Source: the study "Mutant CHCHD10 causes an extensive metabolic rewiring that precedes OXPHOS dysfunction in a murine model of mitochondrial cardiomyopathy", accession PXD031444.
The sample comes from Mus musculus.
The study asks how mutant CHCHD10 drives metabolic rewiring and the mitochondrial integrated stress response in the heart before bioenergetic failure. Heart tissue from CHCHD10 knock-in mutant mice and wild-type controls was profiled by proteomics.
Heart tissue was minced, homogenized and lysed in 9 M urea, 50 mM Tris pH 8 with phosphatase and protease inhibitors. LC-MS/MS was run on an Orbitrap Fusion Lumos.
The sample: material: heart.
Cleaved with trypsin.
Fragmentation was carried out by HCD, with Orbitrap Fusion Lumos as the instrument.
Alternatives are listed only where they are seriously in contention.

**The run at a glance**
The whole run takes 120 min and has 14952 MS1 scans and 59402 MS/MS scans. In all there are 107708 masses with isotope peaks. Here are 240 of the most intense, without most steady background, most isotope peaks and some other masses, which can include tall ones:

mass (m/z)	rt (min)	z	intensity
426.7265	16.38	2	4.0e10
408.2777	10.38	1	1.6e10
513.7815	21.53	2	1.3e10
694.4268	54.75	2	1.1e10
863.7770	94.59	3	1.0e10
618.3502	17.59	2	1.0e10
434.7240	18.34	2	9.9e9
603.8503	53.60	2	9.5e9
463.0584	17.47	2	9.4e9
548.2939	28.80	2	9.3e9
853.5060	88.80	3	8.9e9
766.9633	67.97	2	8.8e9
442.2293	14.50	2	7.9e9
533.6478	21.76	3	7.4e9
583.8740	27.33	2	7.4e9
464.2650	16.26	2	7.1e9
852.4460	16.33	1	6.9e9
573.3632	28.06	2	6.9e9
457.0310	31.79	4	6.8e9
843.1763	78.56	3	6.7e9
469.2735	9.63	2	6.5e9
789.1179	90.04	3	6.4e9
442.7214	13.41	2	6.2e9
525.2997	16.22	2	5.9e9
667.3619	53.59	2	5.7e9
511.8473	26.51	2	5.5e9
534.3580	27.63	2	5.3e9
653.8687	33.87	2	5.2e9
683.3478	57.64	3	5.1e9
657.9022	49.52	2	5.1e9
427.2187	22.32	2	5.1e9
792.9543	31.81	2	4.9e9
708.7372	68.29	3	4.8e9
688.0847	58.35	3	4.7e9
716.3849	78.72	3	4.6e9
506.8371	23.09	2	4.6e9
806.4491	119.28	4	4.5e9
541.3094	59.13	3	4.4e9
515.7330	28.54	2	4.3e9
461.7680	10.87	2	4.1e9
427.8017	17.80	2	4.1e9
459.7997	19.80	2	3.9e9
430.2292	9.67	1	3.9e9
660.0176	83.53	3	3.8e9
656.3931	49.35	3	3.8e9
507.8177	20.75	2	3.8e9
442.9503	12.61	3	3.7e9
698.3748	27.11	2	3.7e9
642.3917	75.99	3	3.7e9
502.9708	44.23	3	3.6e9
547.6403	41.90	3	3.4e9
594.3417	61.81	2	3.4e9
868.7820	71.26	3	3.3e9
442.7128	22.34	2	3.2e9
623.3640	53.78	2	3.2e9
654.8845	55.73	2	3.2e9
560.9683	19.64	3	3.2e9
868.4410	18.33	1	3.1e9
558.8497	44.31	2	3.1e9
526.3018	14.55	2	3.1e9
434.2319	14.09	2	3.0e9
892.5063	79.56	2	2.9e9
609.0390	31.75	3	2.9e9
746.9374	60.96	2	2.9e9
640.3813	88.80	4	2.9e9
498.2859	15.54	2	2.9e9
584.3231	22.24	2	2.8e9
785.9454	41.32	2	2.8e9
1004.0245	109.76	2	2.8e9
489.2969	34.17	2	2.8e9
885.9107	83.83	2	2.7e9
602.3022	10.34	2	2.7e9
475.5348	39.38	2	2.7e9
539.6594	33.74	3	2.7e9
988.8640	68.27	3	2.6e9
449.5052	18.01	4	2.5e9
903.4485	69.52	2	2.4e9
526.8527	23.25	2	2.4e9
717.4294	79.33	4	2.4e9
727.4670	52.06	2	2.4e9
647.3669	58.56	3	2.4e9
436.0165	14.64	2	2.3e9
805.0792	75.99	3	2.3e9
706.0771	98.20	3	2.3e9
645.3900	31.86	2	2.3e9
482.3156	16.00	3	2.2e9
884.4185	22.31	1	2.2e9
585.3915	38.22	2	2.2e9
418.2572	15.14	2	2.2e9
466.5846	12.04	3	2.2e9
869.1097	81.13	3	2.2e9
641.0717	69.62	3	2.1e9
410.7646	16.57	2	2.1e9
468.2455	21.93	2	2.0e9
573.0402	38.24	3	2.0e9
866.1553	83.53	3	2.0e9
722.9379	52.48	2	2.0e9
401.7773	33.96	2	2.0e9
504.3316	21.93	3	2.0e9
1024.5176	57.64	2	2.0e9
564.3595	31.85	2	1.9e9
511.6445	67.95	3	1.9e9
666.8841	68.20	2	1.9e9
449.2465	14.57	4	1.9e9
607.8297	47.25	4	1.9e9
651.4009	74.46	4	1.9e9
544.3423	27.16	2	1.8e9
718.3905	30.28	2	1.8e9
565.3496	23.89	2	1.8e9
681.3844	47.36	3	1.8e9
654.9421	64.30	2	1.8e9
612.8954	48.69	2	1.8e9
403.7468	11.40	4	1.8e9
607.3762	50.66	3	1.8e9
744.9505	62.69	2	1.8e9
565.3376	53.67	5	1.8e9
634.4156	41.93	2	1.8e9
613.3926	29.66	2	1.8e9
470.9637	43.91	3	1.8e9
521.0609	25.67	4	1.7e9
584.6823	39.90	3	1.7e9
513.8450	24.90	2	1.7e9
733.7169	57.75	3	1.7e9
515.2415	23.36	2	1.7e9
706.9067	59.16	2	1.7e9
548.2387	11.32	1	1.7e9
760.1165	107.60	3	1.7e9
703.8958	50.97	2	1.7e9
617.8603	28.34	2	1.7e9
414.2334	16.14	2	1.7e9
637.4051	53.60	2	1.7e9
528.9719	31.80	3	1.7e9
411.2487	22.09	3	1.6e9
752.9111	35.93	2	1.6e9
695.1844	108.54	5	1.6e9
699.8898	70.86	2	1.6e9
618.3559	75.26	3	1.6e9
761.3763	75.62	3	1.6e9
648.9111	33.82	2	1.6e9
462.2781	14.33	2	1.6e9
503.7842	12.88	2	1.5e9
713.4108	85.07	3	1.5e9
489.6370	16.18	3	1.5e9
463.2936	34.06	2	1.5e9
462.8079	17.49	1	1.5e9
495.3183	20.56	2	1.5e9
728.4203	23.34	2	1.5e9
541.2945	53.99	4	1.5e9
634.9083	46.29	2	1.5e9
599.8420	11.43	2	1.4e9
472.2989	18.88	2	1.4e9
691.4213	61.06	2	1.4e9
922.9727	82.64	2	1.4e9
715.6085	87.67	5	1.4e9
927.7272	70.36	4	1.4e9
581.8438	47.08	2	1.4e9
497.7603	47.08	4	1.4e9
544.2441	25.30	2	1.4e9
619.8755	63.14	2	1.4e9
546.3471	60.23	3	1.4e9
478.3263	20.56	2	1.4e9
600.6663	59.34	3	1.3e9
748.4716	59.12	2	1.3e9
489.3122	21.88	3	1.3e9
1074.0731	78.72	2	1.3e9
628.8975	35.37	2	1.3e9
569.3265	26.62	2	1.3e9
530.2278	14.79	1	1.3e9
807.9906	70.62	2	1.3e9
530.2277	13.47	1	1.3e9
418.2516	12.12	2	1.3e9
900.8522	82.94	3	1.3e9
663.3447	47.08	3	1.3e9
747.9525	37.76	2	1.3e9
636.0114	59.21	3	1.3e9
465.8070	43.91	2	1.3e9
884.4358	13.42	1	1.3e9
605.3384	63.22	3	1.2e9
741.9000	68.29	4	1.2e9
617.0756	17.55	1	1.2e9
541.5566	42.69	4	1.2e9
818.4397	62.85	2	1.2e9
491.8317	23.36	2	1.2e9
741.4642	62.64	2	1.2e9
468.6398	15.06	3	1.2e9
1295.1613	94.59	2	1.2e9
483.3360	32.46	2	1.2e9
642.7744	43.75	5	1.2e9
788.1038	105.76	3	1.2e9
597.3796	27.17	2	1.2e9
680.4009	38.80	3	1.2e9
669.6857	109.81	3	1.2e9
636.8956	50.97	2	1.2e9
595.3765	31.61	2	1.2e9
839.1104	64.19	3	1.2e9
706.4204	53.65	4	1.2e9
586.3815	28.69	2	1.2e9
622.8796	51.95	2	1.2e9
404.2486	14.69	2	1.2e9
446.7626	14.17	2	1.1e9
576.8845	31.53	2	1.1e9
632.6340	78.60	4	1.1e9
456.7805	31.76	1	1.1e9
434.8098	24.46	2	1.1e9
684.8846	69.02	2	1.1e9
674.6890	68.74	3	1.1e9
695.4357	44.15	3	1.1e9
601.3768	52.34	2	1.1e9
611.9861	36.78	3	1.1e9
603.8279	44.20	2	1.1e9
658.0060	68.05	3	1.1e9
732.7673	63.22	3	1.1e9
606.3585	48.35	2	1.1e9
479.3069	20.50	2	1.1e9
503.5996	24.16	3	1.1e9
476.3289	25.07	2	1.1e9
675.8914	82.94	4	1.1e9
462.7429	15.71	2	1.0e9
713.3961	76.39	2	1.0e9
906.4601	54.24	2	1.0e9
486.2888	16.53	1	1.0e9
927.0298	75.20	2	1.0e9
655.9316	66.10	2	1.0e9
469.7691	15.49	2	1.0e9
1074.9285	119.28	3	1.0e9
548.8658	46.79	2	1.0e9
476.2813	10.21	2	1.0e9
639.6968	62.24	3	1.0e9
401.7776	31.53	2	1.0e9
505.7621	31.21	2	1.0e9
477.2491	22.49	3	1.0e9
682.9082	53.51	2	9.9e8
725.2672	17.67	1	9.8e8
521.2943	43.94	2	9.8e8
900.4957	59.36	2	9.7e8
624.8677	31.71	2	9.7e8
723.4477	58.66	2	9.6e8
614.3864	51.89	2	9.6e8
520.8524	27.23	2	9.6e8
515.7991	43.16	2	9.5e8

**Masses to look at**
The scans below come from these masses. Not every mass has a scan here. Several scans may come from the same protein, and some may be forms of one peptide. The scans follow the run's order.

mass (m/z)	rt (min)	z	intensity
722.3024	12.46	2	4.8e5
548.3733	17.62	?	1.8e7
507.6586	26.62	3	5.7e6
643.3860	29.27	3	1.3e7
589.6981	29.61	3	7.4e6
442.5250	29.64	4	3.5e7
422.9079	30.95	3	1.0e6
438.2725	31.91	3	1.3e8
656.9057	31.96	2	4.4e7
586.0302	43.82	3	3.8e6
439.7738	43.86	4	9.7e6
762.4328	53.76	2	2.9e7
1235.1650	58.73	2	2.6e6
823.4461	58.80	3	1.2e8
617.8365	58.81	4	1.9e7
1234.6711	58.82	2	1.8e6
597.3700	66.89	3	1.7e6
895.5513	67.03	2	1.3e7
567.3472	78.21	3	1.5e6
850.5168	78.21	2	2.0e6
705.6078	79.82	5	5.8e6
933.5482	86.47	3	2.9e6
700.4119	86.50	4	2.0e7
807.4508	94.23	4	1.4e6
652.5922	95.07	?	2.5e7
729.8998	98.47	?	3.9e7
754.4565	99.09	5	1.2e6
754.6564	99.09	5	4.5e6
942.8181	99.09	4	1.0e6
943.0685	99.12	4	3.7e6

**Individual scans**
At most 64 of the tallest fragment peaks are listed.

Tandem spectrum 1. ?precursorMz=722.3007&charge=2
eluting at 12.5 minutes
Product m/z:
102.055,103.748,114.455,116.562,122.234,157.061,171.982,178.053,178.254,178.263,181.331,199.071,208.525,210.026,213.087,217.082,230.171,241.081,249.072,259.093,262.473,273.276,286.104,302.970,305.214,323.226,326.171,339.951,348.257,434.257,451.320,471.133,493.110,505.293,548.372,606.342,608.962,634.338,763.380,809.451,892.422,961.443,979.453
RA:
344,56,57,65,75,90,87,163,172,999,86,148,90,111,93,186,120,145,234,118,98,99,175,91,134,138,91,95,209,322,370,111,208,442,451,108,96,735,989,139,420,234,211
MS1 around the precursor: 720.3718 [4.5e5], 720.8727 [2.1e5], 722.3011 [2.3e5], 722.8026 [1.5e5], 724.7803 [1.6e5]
Peptide matches: {"[TMTpro]-EAEEESSEDD": "very strong"}
Protein: Translation initiation factor eIF2B subunit epsilon (Eif2b5, Q8CHW4)
Peaks accounted for: 763.380 [b4] | 634.338 [b3] | 505.293 [b2] | 892.422 [b5] | 102.055 [imm(E)] | 434.257 [b1] | 249.072 [y2] | 961.443 [b6-H2O] | 979.453 [b6] | 305.214 [whole tag] | 606.342 [a3]

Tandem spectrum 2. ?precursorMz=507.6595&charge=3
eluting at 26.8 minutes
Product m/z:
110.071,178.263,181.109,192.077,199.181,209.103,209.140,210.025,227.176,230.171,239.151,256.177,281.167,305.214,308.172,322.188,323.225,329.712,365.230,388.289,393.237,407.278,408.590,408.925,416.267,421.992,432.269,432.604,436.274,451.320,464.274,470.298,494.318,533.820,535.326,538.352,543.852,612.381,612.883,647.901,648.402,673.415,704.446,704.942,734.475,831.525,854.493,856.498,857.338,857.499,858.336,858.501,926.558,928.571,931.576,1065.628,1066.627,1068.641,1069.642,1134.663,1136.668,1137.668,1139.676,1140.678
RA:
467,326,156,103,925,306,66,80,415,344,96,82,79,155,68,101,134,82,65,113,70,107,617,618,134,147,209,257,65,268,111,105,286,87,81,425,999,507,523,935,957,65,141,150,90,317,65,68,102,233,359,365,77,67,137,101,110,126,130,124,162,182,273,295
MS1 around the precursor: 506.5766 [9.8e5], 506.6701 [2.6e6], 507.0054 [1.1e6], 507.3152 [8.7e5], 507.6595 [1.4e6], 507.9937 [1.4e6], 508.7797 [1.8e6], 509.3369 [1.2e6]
Peptide matches: {"LLAHVRPPVSK[TMTpro]": "very strong"}
Protein: ATP-dependent 6-phosphofructokinase, muscle type (Pfkm, P47857)
Peaks accounted for: 543.852 [y7²⁺] | 648.402 [y9²⁺ iso1] | 647.901 [y9²⁺] | 199.181 [a2] | 408.925 [y8³⁺ iso1] | 408.590 [y8³⁺] | 612.883 [y8²⁺ iso1] | 612.381 [y8²⁺] | 110.071 [imm(H)] | 538.352 [y2] | 227.176 [b2] | 831.525 [y5] | 494.318 [y6²⁺] | 451.320 [y1] | 432.604 [y9³⁺ iso1] | 432.269 [y9³⁺] | 305.214 [whole tag] | 704.942 [y10²⁺ iso1] | 704.446 [y10²⁺] | 416.267 [y5²⁺] | 464.274 [internal-AHVR] | 322.188 [internal-LAH] | 734.475 [y4] | 393.237 [internal-HVR] | 308.172 [internal-AHV] | 673.415 [b6-NH3]

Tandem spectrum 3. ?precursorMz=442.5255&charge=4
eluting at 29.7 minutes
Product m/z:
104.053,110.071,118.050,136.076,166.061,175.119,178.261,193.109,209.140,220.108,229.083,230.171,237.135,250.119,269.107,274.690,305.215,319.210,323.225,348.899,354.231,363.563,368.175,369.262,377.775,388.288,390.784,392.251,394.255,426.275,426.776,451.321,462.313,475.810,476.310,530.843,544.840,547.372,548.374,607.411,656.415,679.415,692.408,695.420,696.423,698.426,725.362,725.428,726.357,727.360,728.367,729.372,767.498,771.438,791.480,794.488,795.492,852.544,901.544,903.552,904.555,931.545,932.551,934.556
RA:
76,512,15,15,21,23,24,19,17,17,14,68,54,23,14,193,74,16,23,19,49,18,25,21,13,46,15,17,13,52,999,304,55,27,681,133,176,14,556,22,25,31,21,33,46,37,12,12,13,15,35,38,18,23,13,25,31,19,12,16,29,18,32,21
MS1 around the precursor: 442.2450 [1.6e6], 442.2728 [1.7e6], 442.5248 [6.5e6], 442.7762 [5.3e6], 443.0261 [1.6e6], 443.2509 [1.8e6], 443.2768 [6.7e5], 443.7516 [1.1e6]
Peptide matches: {"[TMTpro]-K[TMTpro]DVHMPK[TMTpro]": "very strong"}
Protein: Small ribosomal subunit protein eS10 (Rps10, P63325)
Peaks accounted for: 426.776 [b2²⁺] | 476.310 [b3²⁺] | 548.374 [y2] | 110.071 [imm(H)] | 451.321 [y1] | 274.690 [y2²⁺] | 544.840 [b4²⁺] | 104.053 [imm(M)] | 305.215 [whole tag] | 237.135 [internal-VH] | 679.415 [y3] | 368.175 [internal-VHM] | 369.262 [b1²⁺] | 852.544 [b2] | 363.563 [b4³⁺] | 209.140 [internal-VH-CO] | 269.107 [internal-HM]

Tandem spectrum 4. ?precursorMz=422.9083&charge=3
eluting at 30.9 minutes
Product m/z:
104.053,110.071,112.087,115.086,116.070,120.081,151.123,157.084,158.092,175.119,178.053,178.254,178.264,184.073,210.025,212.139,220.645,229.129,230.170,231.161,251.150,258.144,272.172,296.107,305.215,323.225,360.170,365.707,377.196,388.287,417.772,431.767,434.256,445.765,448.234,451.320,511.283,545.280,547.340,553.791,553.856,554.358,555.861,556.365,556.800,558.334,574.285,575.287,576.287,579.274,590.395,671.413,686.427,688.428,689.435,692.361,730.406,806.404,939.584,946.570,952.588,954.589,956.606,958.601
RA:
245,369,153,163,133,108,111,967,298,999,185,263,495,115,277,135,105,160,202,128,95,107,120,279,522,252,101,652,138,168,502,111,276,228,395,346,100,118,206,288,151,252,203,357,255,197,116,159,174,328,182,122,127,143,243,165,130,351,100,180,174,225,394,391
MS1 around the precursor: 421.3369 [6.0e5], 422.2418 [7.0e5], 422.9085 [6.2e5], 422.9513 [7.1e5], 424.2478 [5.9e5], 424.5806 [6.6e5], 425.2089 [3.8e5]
Peptide matches: {"[TMTpro]-RNLMAMAR": "very strong"}
Protein: Synaptic vesicle membrane protein VAT-1 homolog (Vat1, Q62465)
Peaks accounted for: 175.119 [y1] | 305.215 [whole tag] | 448.234 [y4] | 806.404 [y7] | 579.274 [y5] | 158.092 [y1-NH3] | 104.053 [imm(M)] | 445.765 [b5²⁺] | 558.334 [b2-NH3] | 692.361 [y6] | 229.129 [y2-NH3] | 112.087 [imm(R-NH3)] | 377.196 [y3] | 231.161 [b1²⁺] | 671.413 [b3-NH3] | 360.170 [y3-NH3] | 511.283 [b6²⁺]

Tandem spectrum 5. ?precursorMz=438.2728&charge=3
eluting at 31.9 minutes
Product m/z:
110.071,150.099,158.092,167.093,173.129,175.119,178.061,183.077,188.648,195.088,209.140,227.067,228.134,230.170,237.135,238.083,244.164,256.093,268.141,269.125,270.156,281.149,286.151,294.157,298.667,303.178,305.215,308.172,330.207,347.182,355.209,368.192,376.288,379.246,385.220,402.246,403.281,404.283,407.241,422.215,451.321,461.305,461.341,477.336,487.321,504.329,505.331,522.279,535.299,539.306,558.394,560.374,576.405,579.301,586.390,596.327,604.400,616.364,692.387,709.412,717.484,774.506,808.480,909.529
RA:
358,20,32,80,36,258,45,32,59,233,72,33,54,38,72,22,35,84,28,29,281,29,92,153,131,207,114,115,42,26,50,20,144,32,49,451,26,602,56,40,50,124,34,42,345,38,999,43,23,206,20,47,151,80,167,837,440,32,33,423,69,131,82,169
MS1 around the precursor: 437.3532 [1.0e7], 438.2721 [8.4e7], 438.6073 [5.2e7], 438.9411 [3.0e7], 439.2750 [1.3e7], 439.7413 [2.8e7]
Peptide matches: {"[TMTpro]-VTVLGHVQR": "very strong"}
Protein: ATP-dependent 6-phosphofructokinase, muscle type (Pfkm, P47857) (or a close relative)
Peaks accounted for: 505.331 [b2] | 596.327 [y5] | 404.283 [b1] | 402.246 [y3] | 604.400 [b3] | 709.412 [y6] | 110.071 [imm(H)] | 487.321 [b2-H2O] | 270.156 [y4²⁺] | 175.119 [y1] | 195.088 [internal-GH] | 303.178 [y2] | 539.306 [y4] | 909.529 [y8] | 586.390 [b3-H2O] | 294.157 [internal-GHV] | 576.405 [a3] | 376.288 [a1] | 298.667 [y5²⁺] | 774.506 [b5] | 308.172 [internal-LGH] | 305.215 [whole tag] | 286.151 [y2-NH3] | 808.480 [y7] | 167.093 [internal-GH-CO] | 579.301 [y5-NH3] | 237.135 [internal-HV] | 209.140 [internal-HV-CO] | 717.484 [b4] | 407.241 [internal-VLGH] | 228.134 [internal-VQ] | 355.209 [y6²⁺] | 385.220 [y3-NH3] | 522.279 [y4-NH3] | 477.336 [a2] | 422.215 [internal-GHVQ] | 692.387 [y6-NH3] | 158.092 [y1-NH3]

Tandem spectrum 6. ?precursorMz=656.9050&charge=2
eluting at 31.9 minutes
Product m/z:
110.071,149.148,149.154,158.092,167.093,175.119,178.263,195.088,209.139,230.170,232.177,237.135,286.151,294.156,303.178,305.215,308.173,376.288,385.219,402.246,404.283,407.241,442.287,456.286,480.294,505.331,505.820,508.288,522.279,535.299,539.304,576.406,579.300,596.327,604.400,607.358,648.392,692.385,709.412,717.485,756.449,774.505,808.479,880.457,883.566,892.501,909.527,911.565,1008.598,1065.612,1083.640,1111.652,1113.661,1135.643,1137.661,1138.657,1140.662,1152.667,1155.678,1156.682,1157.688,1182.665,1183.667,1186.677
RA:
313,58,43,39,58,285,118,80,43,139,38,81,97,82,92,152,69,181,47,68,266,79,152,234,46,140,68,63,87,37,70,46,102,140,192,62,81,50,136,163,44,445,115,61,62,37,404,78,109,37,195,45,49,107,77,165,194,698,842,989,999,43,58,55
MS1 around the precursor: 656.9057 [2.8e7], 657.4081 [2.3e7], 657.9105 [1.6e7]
The same neutral mass as scan 5, at another charge and at about the same time. The peaks in common include scan 5's y1, y2, y3, y4, y5, y6, y7 and y8.
Peptide matches: {"[TMTpro]-VTVLGHVQR": "very strong"}
Protein: ATP-dependent 6-phosphofructokinase, muscle type (Pfkm, P47857) (or a close relative)
Peaks accounted for: 774.505 [b5] | 909.527 [y8] | 110.071 [imm(H)] | 175.119 [y1] | 404.283 [b1] | 456.286 [b6²⁺] | 604.400 [b3] | 376.288 [a1] | 717.485 [b4] | 305.215 [whole tag] | 596.327 [y5] | 505.331 [b2] | 709.412 [y6] | 808.479 [y7] | 579.300 [y5-NH3] | 286.151 [y2-NH3] | 303.178 [y2] | 522.279 [y4-NH3] | 294.156 [internal-GHV] | 648.392 [p-NH3²⁺] | 407.241 [internal-VLGH] | 911.565 [b6] | 539.304 [y4] | 308.173 [internal-LGH] | 402.246 [y3] | 505.820 [b7²⁺] | 883.566 [a6] | 692.385 [y6-NH3] | 385.219 [y3-NH3] | 576.406 [a3] | 158.092 [y1-NH3] | 892.501 [y8-NH3]

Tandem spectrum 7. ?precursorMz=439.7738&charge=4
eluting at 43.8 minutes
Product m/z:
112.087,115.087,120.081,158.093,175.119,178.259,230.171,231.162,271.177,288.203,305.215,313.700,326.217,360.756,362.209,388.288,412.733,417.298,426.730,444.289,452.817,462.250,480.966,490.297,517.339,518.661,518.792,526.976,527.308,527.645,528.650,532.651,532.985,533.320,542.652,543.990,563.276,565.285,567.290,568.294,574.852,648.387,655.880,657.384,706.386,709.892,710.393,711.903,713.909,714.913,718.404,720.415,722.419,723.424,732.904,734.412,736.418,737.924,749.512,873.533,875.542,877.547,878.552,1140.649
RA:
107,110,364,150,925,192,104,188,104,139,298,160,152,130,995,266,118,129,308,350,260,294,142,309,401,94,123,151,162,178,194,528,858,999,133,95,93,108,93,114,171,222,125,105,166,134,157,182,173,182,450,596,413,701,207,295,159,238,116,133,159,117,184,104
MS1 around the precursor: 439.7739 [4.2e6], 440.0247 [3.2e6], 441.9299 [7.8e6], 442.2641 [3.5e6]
Peptide matches: {"[TMTpro]-RFDEAIK[TMTpro]LR": "very strong"}
Protein: ATP-dependent 6-phosphofructokinase, muscle type (Pfkm, P47857)
Peaks accounted for: 362.209 [b3²⁺] | 175.119 [y1] | 517.339 [y6²⁺] | 120.081 [imm(F)] | 490.297 [b7³⁺] | 426.730 [b4²⁺] | 305.215 [whole tag] | 462.250 [b5²⁺] | 452.817 [y5²⁺] | 648.387 [y8²⁺] | 231.162 [b1²⁺] | 574.852 [y7²⁺] | 706.386 [b3-NH3] | 158.093 [y1-NH3] | 288.203 [y2] | 360.756 [y3²⁺] | 417.298 [y4²⁺] | 518.792 [b6²⁺] | 112.087 [imm(R-NH3)] | 271.177 [y2-NH3]

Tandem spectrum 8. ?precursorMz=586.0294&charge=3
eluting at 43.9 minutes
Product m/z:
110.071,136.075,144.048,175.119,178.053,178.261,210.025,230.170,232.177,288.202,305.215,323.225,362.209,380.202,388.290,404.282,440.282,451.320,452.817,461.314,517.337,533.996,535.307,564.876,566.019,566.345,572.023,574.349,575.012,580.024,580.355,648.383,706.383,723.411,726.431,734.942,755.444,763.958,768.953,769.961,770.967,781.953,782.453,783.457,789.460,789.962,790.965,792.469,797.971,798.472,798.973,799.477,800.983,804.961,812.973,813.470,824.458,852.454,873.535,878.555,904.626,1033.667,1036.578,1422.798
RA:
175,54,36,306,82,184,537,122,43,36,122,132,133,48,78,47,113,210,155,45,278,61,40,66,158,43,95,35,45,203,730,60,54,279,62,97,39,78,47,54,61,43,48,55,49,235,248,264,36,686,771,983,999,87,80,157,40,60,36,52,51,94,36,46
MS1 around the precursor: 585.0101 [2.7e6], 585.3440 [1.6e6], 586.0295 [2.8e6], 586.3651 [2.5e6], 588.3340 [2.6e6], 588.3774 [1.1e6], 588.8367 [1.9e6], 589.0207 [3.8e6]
The same neutral mass as scan 7, at another charge and at about the same time. The peaks in common include that scan's b3²⁺, y1, y2, y5²⁺, y6²⁺ and y8²⁺.
Peptide matches: {"[TMTpro]-RFDEAIK[TMTpro]LR": "very strong"}
Protein: ATP-dependent 6-phosphofructokinase, muscle type (Pfkm, P47857)
Peaks accounted for: 580.355 [p-NH3³⁺] | 175.119 [y1] | 723.411 [b3] | 517.337 [y6²⁺] | 580.024 [p-H2O³⁺] | 452.817 [y5²⁺] | 362.209 [b3²⁺] | 305.215 [whole tag] | 734.942 [b7²⁺] | 1033.667 [y6] | 726.431 [b7-NH3²⁺] | 852.454 [b4] | 648.383 [y8²⁺] | 706.383 [b3-NH3] | 904.626 [y5] | 461.314 [b1] | 824.458 [a4] | 288.202 [y2] | 1036.578 [b6]

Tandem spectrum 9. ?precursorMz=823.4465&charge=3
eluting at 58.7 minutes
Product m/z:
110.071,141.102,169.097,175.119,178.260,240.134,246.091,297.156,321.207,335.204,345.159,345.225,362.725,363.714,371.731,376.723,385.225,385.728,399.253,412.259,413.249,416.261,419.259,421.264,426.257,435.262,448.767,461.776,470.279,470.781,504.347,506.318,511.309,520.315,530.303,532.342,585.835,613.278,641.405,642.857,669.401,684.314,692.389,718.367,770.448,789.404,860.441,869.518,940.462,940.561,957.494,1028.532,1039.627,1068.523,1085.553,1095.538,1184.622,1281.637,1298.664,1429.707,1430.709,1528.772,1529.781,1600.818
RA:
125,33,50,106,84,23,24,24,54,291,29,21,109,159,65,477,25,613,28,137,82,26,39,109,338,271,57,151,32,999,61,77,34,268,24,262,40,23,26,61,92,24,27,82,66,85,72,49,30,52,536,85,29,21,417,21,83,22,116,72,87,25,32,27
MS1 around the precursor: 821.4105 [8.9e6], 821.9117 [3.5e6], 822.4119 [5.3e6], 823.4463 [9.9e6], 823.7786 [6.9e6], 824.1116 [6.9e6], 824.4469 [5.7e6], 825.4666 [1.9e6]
Peptide matches: {"[TMTpro]-GGLHTVAVMNVGAPAAGMNAAVR": "very strong"}
Protein: ATP-dependent 6-phosphofructokinase, muscle type (Pfkm, P47857)
Peaks accounted for: 470.781 [b7²⁺] | 385.728 [b5²⁺] | 957.494 [y10] | 376.723 [b5-H2O²⁺] | 1085.553 [y12] | 426.257 [b6-H2O²⁺] | 335.204 [b4²⁺] | 435.262 [b6²⁺] | 520.315 [b8²⁺] | 532.342 [b3] | 461.776 [b7-H2O²⁺] | 110.071 [imm(H)] | 1298.664 [y14] | 175.119 [y1] | 669.401 [b4] | 1430.709 [y15 iso1] | 789.404 [y8] | 1028.532 [y11] | 1184.622 [y13] | 718.367 [y7] | 860.441 [y9] | 1429.707 [y15] | 770.448 [b5] | 642.857 [b10²⁺] | 504.347 [a3] | 940.561 [b7] | 169.097 [internal-AP] | 869.518 [b6] | 585.835 [b9²⁺] | 419.259 [b2] | 511.309 [b8-H2O²⁺] | 141.102 [internal-AP-CO] | 1529.781 [y16 iso1] | 940.462 [y10-NH3] | 1039.627 [b8] | 345.159 [internal-VMN] | 692.389 [b11²⁺] | 416.261 [y4] | 641.405 [a4] | 1528.772 [y16] | 530.303 [y5] | 297.156 [internal-GAPA] | 246.091 [internal-MN] | 240.134 [internal-APA] | 1281.637 [y14-NH3] | 1068.523 [y12-NH3] | 345.225 [y3]

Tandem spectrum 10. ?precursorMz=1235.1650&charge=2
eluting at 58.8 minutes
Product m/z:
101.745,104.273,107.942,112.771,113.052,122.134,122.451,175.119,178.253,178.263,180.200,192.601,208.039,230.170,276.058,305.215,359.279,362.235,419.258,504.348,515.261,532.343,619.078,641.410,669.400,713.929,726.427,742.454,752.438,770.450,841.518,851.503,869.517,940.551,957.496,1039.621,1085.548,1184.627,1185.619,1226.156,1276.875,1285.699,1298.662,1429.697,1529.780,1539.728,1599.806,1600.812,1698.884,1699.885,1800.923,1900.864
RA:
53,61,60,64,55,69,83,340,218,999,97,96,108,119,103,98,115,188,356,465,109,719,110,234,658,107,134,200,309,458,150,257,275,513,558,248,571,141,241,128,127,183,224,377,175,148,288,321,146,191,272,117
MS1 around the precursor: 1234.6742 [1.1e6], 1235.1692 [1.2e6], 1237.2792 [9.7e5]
Peptide matches: {"[TMTpro]-GGLHTVAVMNVGAPAAGMNAAVR as its M+1 isotope": "very strong"}
Protein: ATP-dependent 6-phosphofructokinase, muscle type (Pfkm, P47857)
Peaks accounted for: 532.343 [b3] | 669.400 [b4] | 1085.548 [y12] | 957.496 [y10] | 940.551 [b7] | 504.348 [a3] | 770.450 [b5] | 1429.697 [y15] | 419.258 [b2] | 175.119 [y1] | 1600.812 [y17 iso1] | 752.438 [b5-H2O] | 1599.806 [y17] | 869.517 [b6] | 851.503 [b6-H2O] | 1039.621 [b8] | 1298.662 [y14] | 742.454 [a5] | 1699.885 [y18 iso1] | 362.235 [b1] | 841.518 [a6] | 1698.884 [y18] | 1184.627 [y13] | 1226.156 [p-NH3²⁺] | 305.215 [whole tag]

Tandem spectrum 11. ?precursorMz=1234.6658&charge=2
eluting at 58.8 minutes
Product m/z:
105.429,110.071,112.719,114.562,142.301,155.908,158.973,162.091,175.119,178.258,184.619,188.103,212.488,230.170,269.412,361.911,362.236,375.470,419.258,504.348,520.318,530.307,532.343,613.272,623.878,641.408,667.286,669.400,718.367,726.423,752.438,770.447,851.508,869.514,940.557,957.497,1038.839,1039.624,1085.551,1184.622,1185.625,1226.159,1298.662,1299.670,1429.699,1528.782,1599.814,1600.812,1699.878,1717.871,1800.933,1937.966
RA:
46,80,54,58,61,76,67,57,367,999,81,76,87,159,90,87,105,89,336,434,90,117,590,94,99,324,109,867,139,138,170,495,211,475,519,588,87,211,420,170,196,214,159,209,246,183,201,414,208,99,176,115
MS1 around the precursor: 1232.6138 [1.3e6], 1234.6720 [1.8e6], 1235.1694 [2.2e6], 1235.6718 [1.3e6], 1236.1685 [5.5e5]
Same neutral mass as scan 9, in a different charge state and at about the same time. Shared peaks include that scan's y5, y7, y10, y12, y13, y14, y15 and y16.
Peptide matches: {"[TMTpro]-GGLHTVAVMNVGAPAAGMNAAVR": "very strong"}
Protein: ATP-dependent 6-phosphofructokinase, muscle type (Pfkm, P47857)
Peaks accounted for: 669.400 [b4] | 532.343 [b3] | 957.497 [y10] | 940.557 [b7] | 770.447 [b5] | 869.514 [b6] | 504.348 [a3] | 1085.551 [y12] | 175.119 [y1] | 419.258 [b2] | 641.408 [a4] | 1429.699 [y15] | 1226.159 [p-NH3²⁺] | 1039.624 [b8] | 851.508 [b6-H2O] | 1299.670 [y14 iso1] | 1599.814 [y17] | 1185.625 [y13 iso1] | 1528.782 [y16] | 752.438 [b5-H2O] | 1184.622 [y13] | 1298.662 [y14] | 718.367 [y7] | 530.307 [y5] | 362.236 [b1] | 110.071 [imm(H)]

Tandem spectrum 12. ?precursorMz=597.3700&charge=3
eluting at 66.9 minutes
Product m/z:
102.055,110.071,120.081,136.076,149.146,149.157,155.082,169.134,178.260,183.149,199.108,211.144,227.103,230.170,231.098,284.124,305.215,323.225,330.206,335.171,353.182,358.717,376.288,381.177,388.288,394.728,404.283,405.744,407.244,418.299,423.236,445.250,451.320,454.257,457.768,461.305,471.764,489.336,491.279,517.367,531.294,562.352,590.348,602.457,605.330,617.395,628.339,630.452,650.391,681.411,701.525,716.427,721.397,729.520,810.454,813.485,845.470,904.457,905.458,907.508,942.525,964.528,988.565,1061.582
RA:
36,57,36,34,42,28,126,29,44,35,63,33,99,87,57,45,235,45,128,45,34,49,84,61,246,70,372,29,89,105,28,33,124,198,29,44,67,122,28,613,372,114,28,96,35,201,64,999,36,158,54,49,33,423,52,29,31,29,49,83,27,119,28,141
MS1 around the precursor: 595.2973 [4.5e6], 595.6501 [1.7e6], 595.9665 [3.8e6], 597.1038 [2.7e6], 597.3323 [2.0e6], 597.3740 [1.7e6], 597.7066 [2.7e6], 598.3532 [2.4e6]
Peptide matches: {"[TMTpro]-VLLVPGPEK[TMTpro]ET": "very strong"}
Protein: Synaptic vesicle membrane protein VAT-1 homolog (Vat1, Q62465)
Peaks accounted for: 630.452 [b3] | 517.367 [b2] | 729.520 [b4] | 531.294 [y7²⁺] | 404.283 [b1] | 305.215 [whole tag] | 454.257 [y5²⁺] | 681.411 [y3] | 1061.582 [y7] | 155.082 [internal-PG] | 964.528 [y6] | 562.352 [internal-EK[TMTpro]] | 227.103 [internal-PE] | 602.457 [a3] | 376.288 [a1] | 907.508 [y5] | 199.108 [internal-PE-CO] | 381.177 [internal-PGPE] | 231.098 [y2-H2O] | 701.525 [a4] | 810.454 [y4] | 716.427 [internal-GPEK[TMTpro]] | 284.124 [internal-GPE] | 102.055 [y1-H2O] | 445.250 [y5-H2O²⁺] | 813.485 [internal-PGPEK[TMTpro]] | 942.525 [internal-PGPEK[TMTpro]E]

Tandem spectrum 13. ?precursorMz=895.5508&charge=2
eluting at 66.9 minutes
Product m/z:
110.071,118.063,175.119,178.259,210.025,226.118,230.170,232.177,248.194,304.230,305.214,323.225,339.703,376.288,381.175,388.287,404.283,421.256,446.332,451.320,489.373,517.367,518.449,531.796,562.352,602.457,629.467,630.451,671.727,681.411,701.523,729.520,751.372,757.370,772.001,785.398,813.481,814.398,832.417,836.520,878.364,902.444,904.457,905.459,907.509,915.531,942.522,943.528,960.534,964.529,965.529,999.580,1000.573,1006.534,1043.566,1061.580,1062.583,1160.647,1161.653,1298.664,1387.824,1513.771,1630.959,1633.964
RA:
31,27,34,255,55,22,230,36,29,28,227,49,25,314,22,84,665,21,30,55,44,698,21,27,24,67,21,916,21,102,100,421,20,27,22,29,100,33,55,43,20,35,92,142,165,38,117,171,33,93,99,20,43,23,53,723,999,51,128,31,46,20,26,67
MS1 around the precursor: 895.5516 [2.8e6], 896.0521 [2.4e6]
Same neutral mass as scan 12, at another charge and at about the same time. The peaks in common include that scan's b1, b2, b3, b4, y3, y5, y6 and y7.
Peptide matches: {"[TMTpro]-VLLVPGPEK[TMTpro]ET": "very strong"}
Protein: Synaptic vesicle membrane protein VAT-1 homolog (Vat1, Q62465)
Peaks accounted for: 630.451 [b3] | 1061.580 [y7] | 517.367 [b2] | 404.283 [b1] | 729.520 [b4] | 376.288 [a1] | 305.214 [whole tag] | 907.509 [y5] | 942.522 [internal-PGPEK[TMTpro]E] | 681.411 [y3] | 701.523 [a4] | 813.481 [internal-PGPEK[TMTpro]] | 965.529 [y6 iso1] | 964.529 [y6] | 602.457 [a3] | 1043.566 [y7-H2O] | 1160.647 [y8] | 489.373 [a2] | 562.352 [internal-EK[TMTpro]] | 381.175 [internal-PGPE]

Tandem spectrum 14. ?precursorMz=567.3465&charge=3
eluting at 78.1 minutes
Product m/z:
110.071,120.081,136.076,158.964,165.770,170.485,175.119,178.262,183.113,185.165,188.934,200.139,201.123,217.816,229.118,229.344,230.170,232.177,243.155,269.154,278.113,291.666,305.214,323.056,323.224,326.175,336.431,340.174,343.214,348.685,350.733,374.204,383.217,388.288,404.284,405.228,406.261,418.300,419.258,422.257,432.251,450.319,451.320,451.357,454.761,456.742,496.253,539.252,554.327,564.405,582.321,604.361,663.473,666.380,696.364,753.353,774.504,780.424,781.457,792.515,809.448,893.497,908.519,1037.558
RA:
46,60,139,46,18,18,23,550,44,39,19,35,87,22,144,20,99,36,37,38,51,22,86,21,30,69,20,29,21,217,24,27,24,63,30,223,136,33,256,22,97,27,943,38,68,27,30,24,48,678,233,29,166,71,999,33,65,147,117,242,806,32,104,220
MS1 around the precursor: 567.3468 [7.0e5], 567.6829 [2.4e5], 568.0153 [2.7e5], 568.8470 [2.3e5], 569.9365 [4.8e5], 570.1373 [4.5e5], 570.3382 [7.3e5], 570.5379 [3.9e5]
Peptide matches: {"[TMTpro]-NYNLVEVLK[TMTpro]": "very strong"}
Protein: Heparin cofactor 2 (Serpind1, P49182)
Peaks accounted for: 696.364 [b3] | 451.320 [y1] | 809.448 [b4] | 564.405 [y2] | 419.258 [b1] | 792.515 [y4] | 582.321 [b2] | 1037.558 [b6] | 663.473 [y3] | 229.118 [internal-VE] | 136.076 [imm(Y)] | 781.457 [a4] | 908.519 [b5] | 201.123 [internal-VE-CO] | 305.214 [whole tag] | 774.504 [y4-H2O] | 278.113 [internal-YN] | 554.327 [a2]

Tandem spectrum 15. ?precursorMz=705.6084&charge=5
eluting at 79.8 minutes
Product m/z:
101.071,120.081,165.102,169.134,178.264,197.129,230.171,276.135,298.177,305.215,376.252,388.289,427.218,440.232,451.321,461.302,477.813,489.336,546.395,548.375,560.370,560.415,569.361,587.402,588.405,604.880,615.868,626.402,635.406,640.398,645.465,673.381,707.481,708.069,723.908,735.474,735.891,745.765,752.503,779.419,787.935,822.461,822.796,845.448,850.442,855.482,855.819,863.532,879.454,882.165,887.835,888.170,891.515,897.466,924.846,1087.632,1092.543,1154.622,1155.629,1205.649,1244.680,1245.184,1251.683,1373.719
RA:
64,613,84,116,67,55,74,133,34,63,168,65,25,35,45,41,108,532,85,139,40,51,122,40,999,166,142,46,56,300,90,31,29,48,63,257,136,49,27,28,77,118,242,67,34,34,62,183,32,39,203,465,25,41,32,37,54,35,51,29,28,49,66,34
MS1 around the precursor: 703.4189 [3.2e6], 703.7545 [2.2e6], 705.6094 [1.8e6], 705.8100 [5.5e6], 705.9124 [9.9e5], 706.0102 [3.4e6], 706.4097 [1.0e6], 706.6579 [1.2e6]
Peptide matches: {"[TMTpro]-ALVFQPVTELK[TMTpro]DQTDFEHRIPK[TMTpro]": "very strong"}
Protein: ATP-dependent 6-phosphofructokinase, muscle type (Pfkm, P47857)
Peaks accounted for: 588.405 [b3] | 120.081 [imm(F)] | 489.336 [b2] | 888.170 [y17³⁺ iso1] | 735.474 [b4] | 822.796 [y15³⁺ iso1] | 887.835 [y17³⁺] | 863.532 [b5] | 376.252 [b1] | 615.868 [y7²⁺] | 548.375 [y2] | 276.135 [internal-FQ] | 822.461 [y15³⁺] | 169.134 [internal-PV-CO] | 477.813 [y5²⁺] | 546.395 [internal-LK[TMTpro]] | 787.935 [y10²⁺] | 845.448 [y11²⁺] | 101.071 [imm(Q)] | 723.908 [y9²⁺] | 305.215 [whole tag] | 855.819 [y16³⁺ iso1] | 197.129 [internal-PV] | 560.415 [a3] | 745.765 [y13³⁺] | 708.069 [y12³⁺] | 451.321 [y1] | 855.482 [y16³⁺] | 298.177 [internal-PVT] | 673.381 [y8²⁺] | 707.481 [a4] | 779.419 [y10-NH3²⁺] | 427.218 [internal-PVTE]

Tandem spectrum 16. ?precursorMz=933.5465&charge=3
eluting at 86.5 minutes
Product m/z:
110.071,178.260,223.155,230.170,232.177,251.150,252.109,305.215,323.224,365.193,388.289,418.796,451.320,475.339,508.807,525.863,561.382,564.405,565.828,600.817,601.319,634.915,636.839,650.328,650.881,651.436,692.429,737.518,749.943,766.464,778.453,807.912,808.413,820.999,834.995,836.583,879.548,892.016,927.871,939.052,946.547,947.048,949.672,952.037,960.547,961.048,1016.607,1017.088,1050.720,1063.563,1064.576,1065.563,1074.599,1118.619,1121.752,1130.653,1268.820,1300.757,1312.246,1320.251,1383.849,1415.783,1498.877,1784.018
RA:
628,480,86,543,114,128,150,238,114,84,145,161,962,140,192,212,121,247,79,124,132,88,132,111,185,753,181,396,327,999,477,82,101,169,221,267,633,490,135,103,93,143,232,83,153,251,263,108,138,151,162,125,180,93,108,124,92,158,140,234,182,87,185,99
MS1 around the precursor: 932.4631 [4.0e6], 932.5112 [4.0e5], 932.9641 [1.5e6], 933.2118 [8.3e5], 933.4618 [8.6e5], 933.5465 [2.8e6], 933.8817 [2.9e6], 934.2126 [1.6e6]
Peptide matches: {"[TMTpro]-K[TMTpro]VITAFNDGLNHLDSLK[TMTpro] as its M+1 isotope": "strong"}
Protein: Beta-globin (Hbb-bs, A8DUK4)
Peaks accounted for: 766.464 [y4] | 451.320 [y1] | 651.436 [y3] | 879.548 [y5] | 110.071 [imm(H)] | 737.518 [b1] | 836.583 [b2] | 1016.607 [y6] | 564.405 [y2] | 305.215 [whole tag] | 949.672 [b3] | 525.863 [b4²⁺] | 508.807 [y6²⁺] | 650.881 [y9²⁺] | 418.796 [b2²⁺] | 1300.757 [y9] | 252.109 [internal-NH] | 475.339 [b3²⁺] | 1050.720 [b4] | 251.150 [internal-HL] | 1130.653 [y7] | 561.382 [b5²⁺] | 1121.752 [b5] | 1268.820 [b6] | 634.915 [b6²⁺] | 1415.783 [y10] | 223.155 [internal-HL-CO] | 365.193 [internal-LNH] | 565.828 [y7²⁺]

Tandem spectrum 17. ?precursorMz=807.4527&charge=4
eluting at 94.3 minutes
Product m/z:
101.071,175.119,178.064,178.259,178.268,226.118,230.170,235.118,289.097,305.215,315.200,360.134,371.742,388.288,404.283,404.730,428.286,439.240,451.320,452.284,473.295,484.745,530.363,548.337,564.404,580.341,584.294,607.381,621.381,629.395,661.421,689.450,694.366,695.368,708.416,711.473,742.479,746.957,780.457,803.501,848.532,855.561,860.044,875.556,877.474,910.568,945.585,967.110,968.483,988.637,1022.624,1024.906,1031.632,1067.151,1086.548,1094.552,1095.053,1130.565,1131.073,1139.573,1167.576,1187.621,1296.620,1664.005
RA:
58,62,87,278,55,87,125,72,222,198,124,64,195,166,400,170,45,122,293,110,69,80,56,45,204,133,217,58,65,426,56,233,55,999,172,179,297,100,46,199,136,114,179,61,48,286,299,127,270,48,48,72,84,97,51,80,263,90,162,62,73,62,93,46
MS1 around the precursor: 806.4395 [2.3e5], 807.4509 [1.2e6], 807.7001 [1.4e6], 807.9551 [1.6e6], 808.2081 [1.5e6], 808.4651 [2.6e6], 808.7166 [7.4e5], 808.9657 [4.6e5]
Peptide matches: {"[TMTpro]-VPQLLIAPFK[TMTpro]EEDEWDSPHIVR": "strong"}
Protein: Prolyl 4-hydroxylase subunit alpha-2 (P4ha2, Q60716)
Peaks accounted for: 629.395 [b3] | 404.283 [b1] | 742.479 [b4] | 305.215 [whole tag] | 708.416 [y6] | 855.561 [b5] | 1094.552 [y15²⁺] | 621.381 [y5] | 175.119 [y1] | 101.071 [imm(Q)]

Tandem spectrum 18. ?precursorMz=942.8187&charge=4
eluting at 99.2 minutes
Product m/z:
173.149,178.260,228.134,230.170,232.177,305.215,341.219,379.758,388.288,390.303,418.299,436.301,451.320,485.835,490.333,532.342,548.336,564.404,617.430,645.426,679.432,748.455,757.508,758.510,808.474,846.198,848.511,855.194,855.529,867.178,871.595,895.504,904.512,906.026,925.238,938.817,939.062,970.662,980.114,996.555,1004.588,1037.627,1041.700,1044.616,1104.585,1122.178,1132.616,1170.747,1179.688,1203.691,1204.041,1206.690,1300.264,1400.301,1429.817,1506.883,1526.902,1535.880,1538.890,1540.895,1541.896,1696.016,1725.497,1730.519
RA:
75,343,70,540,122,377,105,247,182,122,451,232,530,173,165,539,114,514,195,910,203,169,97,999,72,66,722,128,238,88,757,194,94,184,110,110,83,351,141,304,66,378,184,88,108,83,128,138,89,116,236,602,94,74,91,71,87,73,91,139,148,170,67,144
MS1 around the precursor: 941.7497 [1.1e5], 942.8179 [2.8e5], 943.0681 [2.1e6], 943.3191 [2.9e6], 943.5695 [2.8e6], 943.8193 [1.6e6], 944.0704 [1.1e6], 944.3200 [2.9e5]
Peptide matches: {"[TMTpro]-LNIIIVAEGAIDK[TMTpro]NGK[TMTpro]PITSEDIK[TMTpro]": "very strong"}
Protein: ATP-dependent 6-phosphofructokinase, muscle type (Pfkm, P47857)
Peaks accounted for: 758.510 [b4] | 645.426 [b3] | 871.595 [b5] | 848.511 [y10²⁺] | 1206.690 [y8] | 532.342 [b2] | 451.320 [y1] | 564.404 [y2] | 418.299 [b1] | 305.215 [whole tag] | 970.662 [b6] | 996.555 [y6] | 679.432 [y3] | 617.430 [a3] | 895.504 [y5] | 1041.700 [b7] | 1696.016 [y10] | 490.333 [internal-GK[TMTpro]] | 980.114 [b13²⁺] | 1170.747 [b8] | 390.303 [a1] | 548.336 [internal-DK[TMTpro]] | 341.219 [internal-NII] | 1526.902 [b12] | 808.474 [y4] | 228.134 [internal-NI]

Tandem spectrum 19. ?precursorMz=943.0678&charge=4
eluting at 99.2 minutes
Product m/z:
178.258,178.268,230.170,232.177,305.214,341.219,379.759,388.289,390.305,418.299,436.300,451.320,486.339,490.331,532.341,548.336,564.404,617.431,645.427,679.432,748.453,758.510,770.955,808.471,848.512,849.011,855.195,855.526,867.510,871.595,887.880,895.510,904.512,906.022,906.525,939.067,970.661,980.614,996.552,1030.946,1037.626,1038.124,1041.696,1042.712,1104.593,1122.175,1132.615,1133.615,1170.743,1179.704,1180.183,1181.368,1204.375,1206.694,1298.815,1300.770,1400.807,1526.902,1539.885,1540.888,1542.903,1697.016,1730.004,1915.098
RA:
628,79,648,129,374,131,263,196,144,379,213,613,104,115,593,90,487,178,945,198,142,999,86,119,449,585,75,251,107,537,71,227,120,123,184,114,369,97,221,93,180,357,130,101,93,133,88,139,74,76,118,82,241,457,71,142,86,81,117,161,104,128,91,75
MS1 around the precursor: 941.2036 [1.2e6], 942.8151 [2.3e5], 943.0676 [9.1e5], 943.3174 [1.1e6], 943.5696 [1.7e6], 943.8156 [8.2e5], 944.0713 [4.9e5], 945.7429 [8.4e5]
Compared with scan 18, this peptide measures about 1.00 Da heavier. The peaks in common include scan 18's y1, y2, y3, y4, y5, y6, y8 and y10²⁺.
Peptide matches: {"[TMTpro]-LNIIIVAEGAIDK[TMTpro]N[Deamidated]GK[TMTpro]PITSEDIK[TMTpro]": "very strong"}
Protein: ATP-dependent 6-phosphofructokinase, muscle type (Pfkm, P47857)
Peaks accounted for: 758.510 [b4] | 645.427 [b3] | 451.320 [y1] | 532.341 [b2] | 849.011 [y10²⁺ iso1] | 871.595 [b5] | 564.404 [y2] | 1206.694 [y8] | 848.512 [y10²⁺] | 418.299 [b1] | 305.214 [whole tag] | 970.661 [b6] | 1038.124 [b14²⁺ iso1] | 895.510 [y5] | 996.552 [y6] | 679.432 [y3] | 906.525 [y11²⁺ iso1] | 1037.626 [b14²⁺] | 617.431 [a3] | 390.305 [a1] | 748.453 [y12³⁺] | 1122.175 [y12²⁺] | 341.219 [internal-NII] | 1041.696 [b7] | 906.022 [y11²⁺] | 808.471 [y4] | 490.331 [internal-GK[TMTpro]] | 1030.946 [b21³⁺] | 548.336 [internal-DK[TMTpro]] | 1526.902 [b12] | 855.195 [b16³⁺] | 1170.743 [b8]

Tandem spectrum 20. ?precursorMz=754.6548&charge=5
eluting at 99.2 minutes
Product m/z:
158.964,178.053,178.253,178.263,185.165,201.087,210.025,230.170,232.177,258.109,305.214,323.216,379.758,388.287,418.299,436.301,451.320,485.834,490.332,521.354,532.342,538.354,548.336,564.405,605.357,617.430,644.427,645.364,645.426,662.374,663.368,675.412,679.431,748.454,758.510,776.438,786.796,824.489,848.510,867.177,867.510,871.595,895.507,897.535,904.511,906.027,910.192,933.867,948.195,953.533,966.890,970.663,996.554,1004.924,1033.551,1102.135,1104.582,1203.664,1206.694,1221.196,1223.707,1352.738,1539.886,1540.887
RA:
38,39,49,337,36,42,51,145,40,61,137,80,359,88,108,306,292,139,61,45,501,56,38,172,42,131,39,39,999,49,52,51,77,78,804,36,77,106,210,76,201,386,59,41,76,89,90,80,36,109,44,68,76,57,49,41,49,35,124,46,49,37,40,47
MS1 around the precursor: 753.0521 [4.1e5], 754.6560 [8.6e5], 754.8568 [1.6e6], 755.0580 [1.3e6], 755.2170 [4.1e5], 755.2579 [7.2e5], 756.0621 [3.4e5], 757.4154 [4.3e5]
Same neutral mass as scan 19, in a different charge state and at about the same time. The peaks in common include that scan's y2, y3, y5, y6, y8, y10²⁺, y11²⁺ and y12³⁺.
Peptide matches: {"[TMTpro]-LNIIIVAEGAIDK[TMTpro]N[Deamidated]GK[TMTpro]PITSEDIK[TMTpro]": "strong"}
Protein: ATP-dependent 6-phosphofructokinase, muscle type (Pfkm, P47857)
Peaks accounted for: 645.426 [b3] | 758.510 [b4] | 532.342 [b2] | 871.595 [b5] | 451.320 [y1] | 848.510 [y10²⁺] | 867.510 [y16³⁺ iso1] | 564.405 [y2] | 305.214 [whole tag] | 617.430 [a3] | 1206.694 [y8] | 418.299 [b1] | 824.489 [y14³⁺] | 910.192 [y17³⁺] | 906.027 [y11²⁺] | 933.867 [y18³⁺] | 748.454 [y12³⁺] | 786.796 [y13³⁺] | 679.431 [y3] | 996.554 [y6] | 867.177 [y16³⁺] | 970.663 [b6] | 490.332 [internal-GK[TMTpro]] | 258.109 [internal-AEG] | 895.507 [y5] | 663.368 [internal-DK[TMTpro]N[Deamidated]] | 966.890 [y19³⁺] | 201.087 [internal-AE] | 605.357 [internal-K[TMTpro]N[Deamidated]G] | 548.336 [internal-DK[TMTpro]]

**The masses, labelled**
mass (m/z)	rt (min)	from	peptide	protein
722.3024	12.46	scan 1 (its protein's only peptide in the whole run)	[TMTpro]-EAEEESSEDD	Eif2b5 (rests on one peptide)
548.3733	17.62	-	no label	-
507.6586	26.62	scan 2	LLAHVRPPVSK[TMTpro]	Pfkm
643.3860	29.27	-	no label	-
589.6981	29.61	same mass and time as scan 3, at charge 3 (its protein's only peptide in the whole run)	[TMTpro]-K[TMTpro]DVHMPK[TMTpro]	Rps10 (rests on one peptide)
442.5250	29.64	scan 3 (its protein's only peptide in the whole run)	[TMTpro]-K[TMTpro]DVHMPK[TMTpro]	Rps10 (rests on one peptide)
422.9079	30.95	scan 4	[TMTpro]-RNLMAMAR	Vat1
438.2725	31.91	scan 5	[TMTpro]-VTVLGHVQR	Pfkm (or a close relative)
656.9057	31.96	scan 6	[TMTpro]-VTVLGHVQR	Pfkm (or a close relative)
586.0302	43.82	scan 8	[TMTpro]-RFDEAIK[TMTpro]LR	Pfkm
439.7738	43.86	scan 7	[TMTpro]-RFDEAIK[TMTpro]LR	Pfkm
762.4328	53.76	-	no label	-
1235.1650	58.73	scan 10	[TMTpro]-GGLHTVAVMNVGAPAAGMNAAVR as its M+1 isotope	Pfkm
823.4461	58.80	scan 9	[TMTpro]-GGLHTVAVMNVGAPAAGMNAAVR	Pfkm
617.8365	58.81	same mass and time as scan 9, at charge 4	[TMTpro]-GGLHTVAVMNVGAPAAGMNAAVR	Pfkm
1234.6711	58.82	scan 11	[TMTpro]-GGLHTVAVMNVGAPAAGMNAAVR	Pfkm
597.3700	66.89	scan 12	[TMTpro]-VLLVPGPEK[TMTpro]ET	Vat1
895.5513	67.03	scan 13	[TMTpro]-VLLVPGPEK[TMTpro]ET	Vat1
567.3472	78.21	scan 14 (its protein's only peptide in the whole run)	[TMTpro]-NYNLVEVLK[TMTpro]	Serpind1 (rests on one peptide)
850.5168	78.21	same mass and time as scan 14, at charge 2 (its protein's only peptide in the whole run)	[TMTpro]-NYNLVEVLK[TMTpro]	Serpind1 (rests on one peptide)
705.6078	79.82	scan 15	[TMTpro]-ALVFQPVTELK[TMTpro]DQTDFEHRIPK[TMTpro]	Pfkm
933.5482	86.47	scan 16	[TMTpro]-K[TMTpro]VITAFNDGLNHLDSLK[TMTpro] as its M+1 isotope	Hbb-bs
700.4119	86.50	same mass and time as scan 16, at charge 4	[TMTpro]-K[TMTpro]VITAFNDGLNHLDSLK[TMTpro] as its M+1 isotope	Hbb-bs
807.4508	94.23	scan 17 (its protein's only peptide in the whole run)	[TMTpro]-VPQLLIAPFK[TMTpro]EEDEWDSPHIVR	P4ha2 (rests on one peptide)
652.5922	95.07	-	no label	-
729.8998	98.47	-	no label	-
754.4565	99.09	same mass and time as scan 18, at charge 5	[TMTpro]-LNIIIVAEGAIDK[TMTpro]NGK[TMTpro]PITSEDIK[TMTpro]	Pfkm
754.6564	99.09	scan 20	[TMTpro]-LNIIIVAEGAIDK[TMTpro]N[Deamidated]GK[TMTpro]PITSEDIK[TMTpro]	Pfkm
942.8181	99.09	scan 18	[TMTpro]-LNIIIVAEGAIDK[TMTpro]NGK[TMTpro]PITSEDIK[TMTpro]	Pfkm
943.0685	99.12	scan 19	[TMTpro]-LNIIIVAEGAIDK[TMTpro]N[Deamidated]GK[TMTpro]PITSEDIK[TMTpro]	Pfkm

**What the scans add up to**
- Scans 2, 5, 6, 7, 8, 9, 10, 11, 15, 18, 19 and 20: 6 peptides of ATP-dependent 6-phosphofructokinase, muscle type (Pfkm, P47857). These scans cover residues 257-280, 293-301, 366-374, 387-420 and 717-738 of its 780 residues. 1 of the peptides could also come from a close relative.
- Scans 4, 12 and 13: 2 peptides of Synaptic vesicle membrane protein VAT-1 homolog (Vat1, Q62465). These scans cover residues 309-316 and 396-406 of its 406 residues.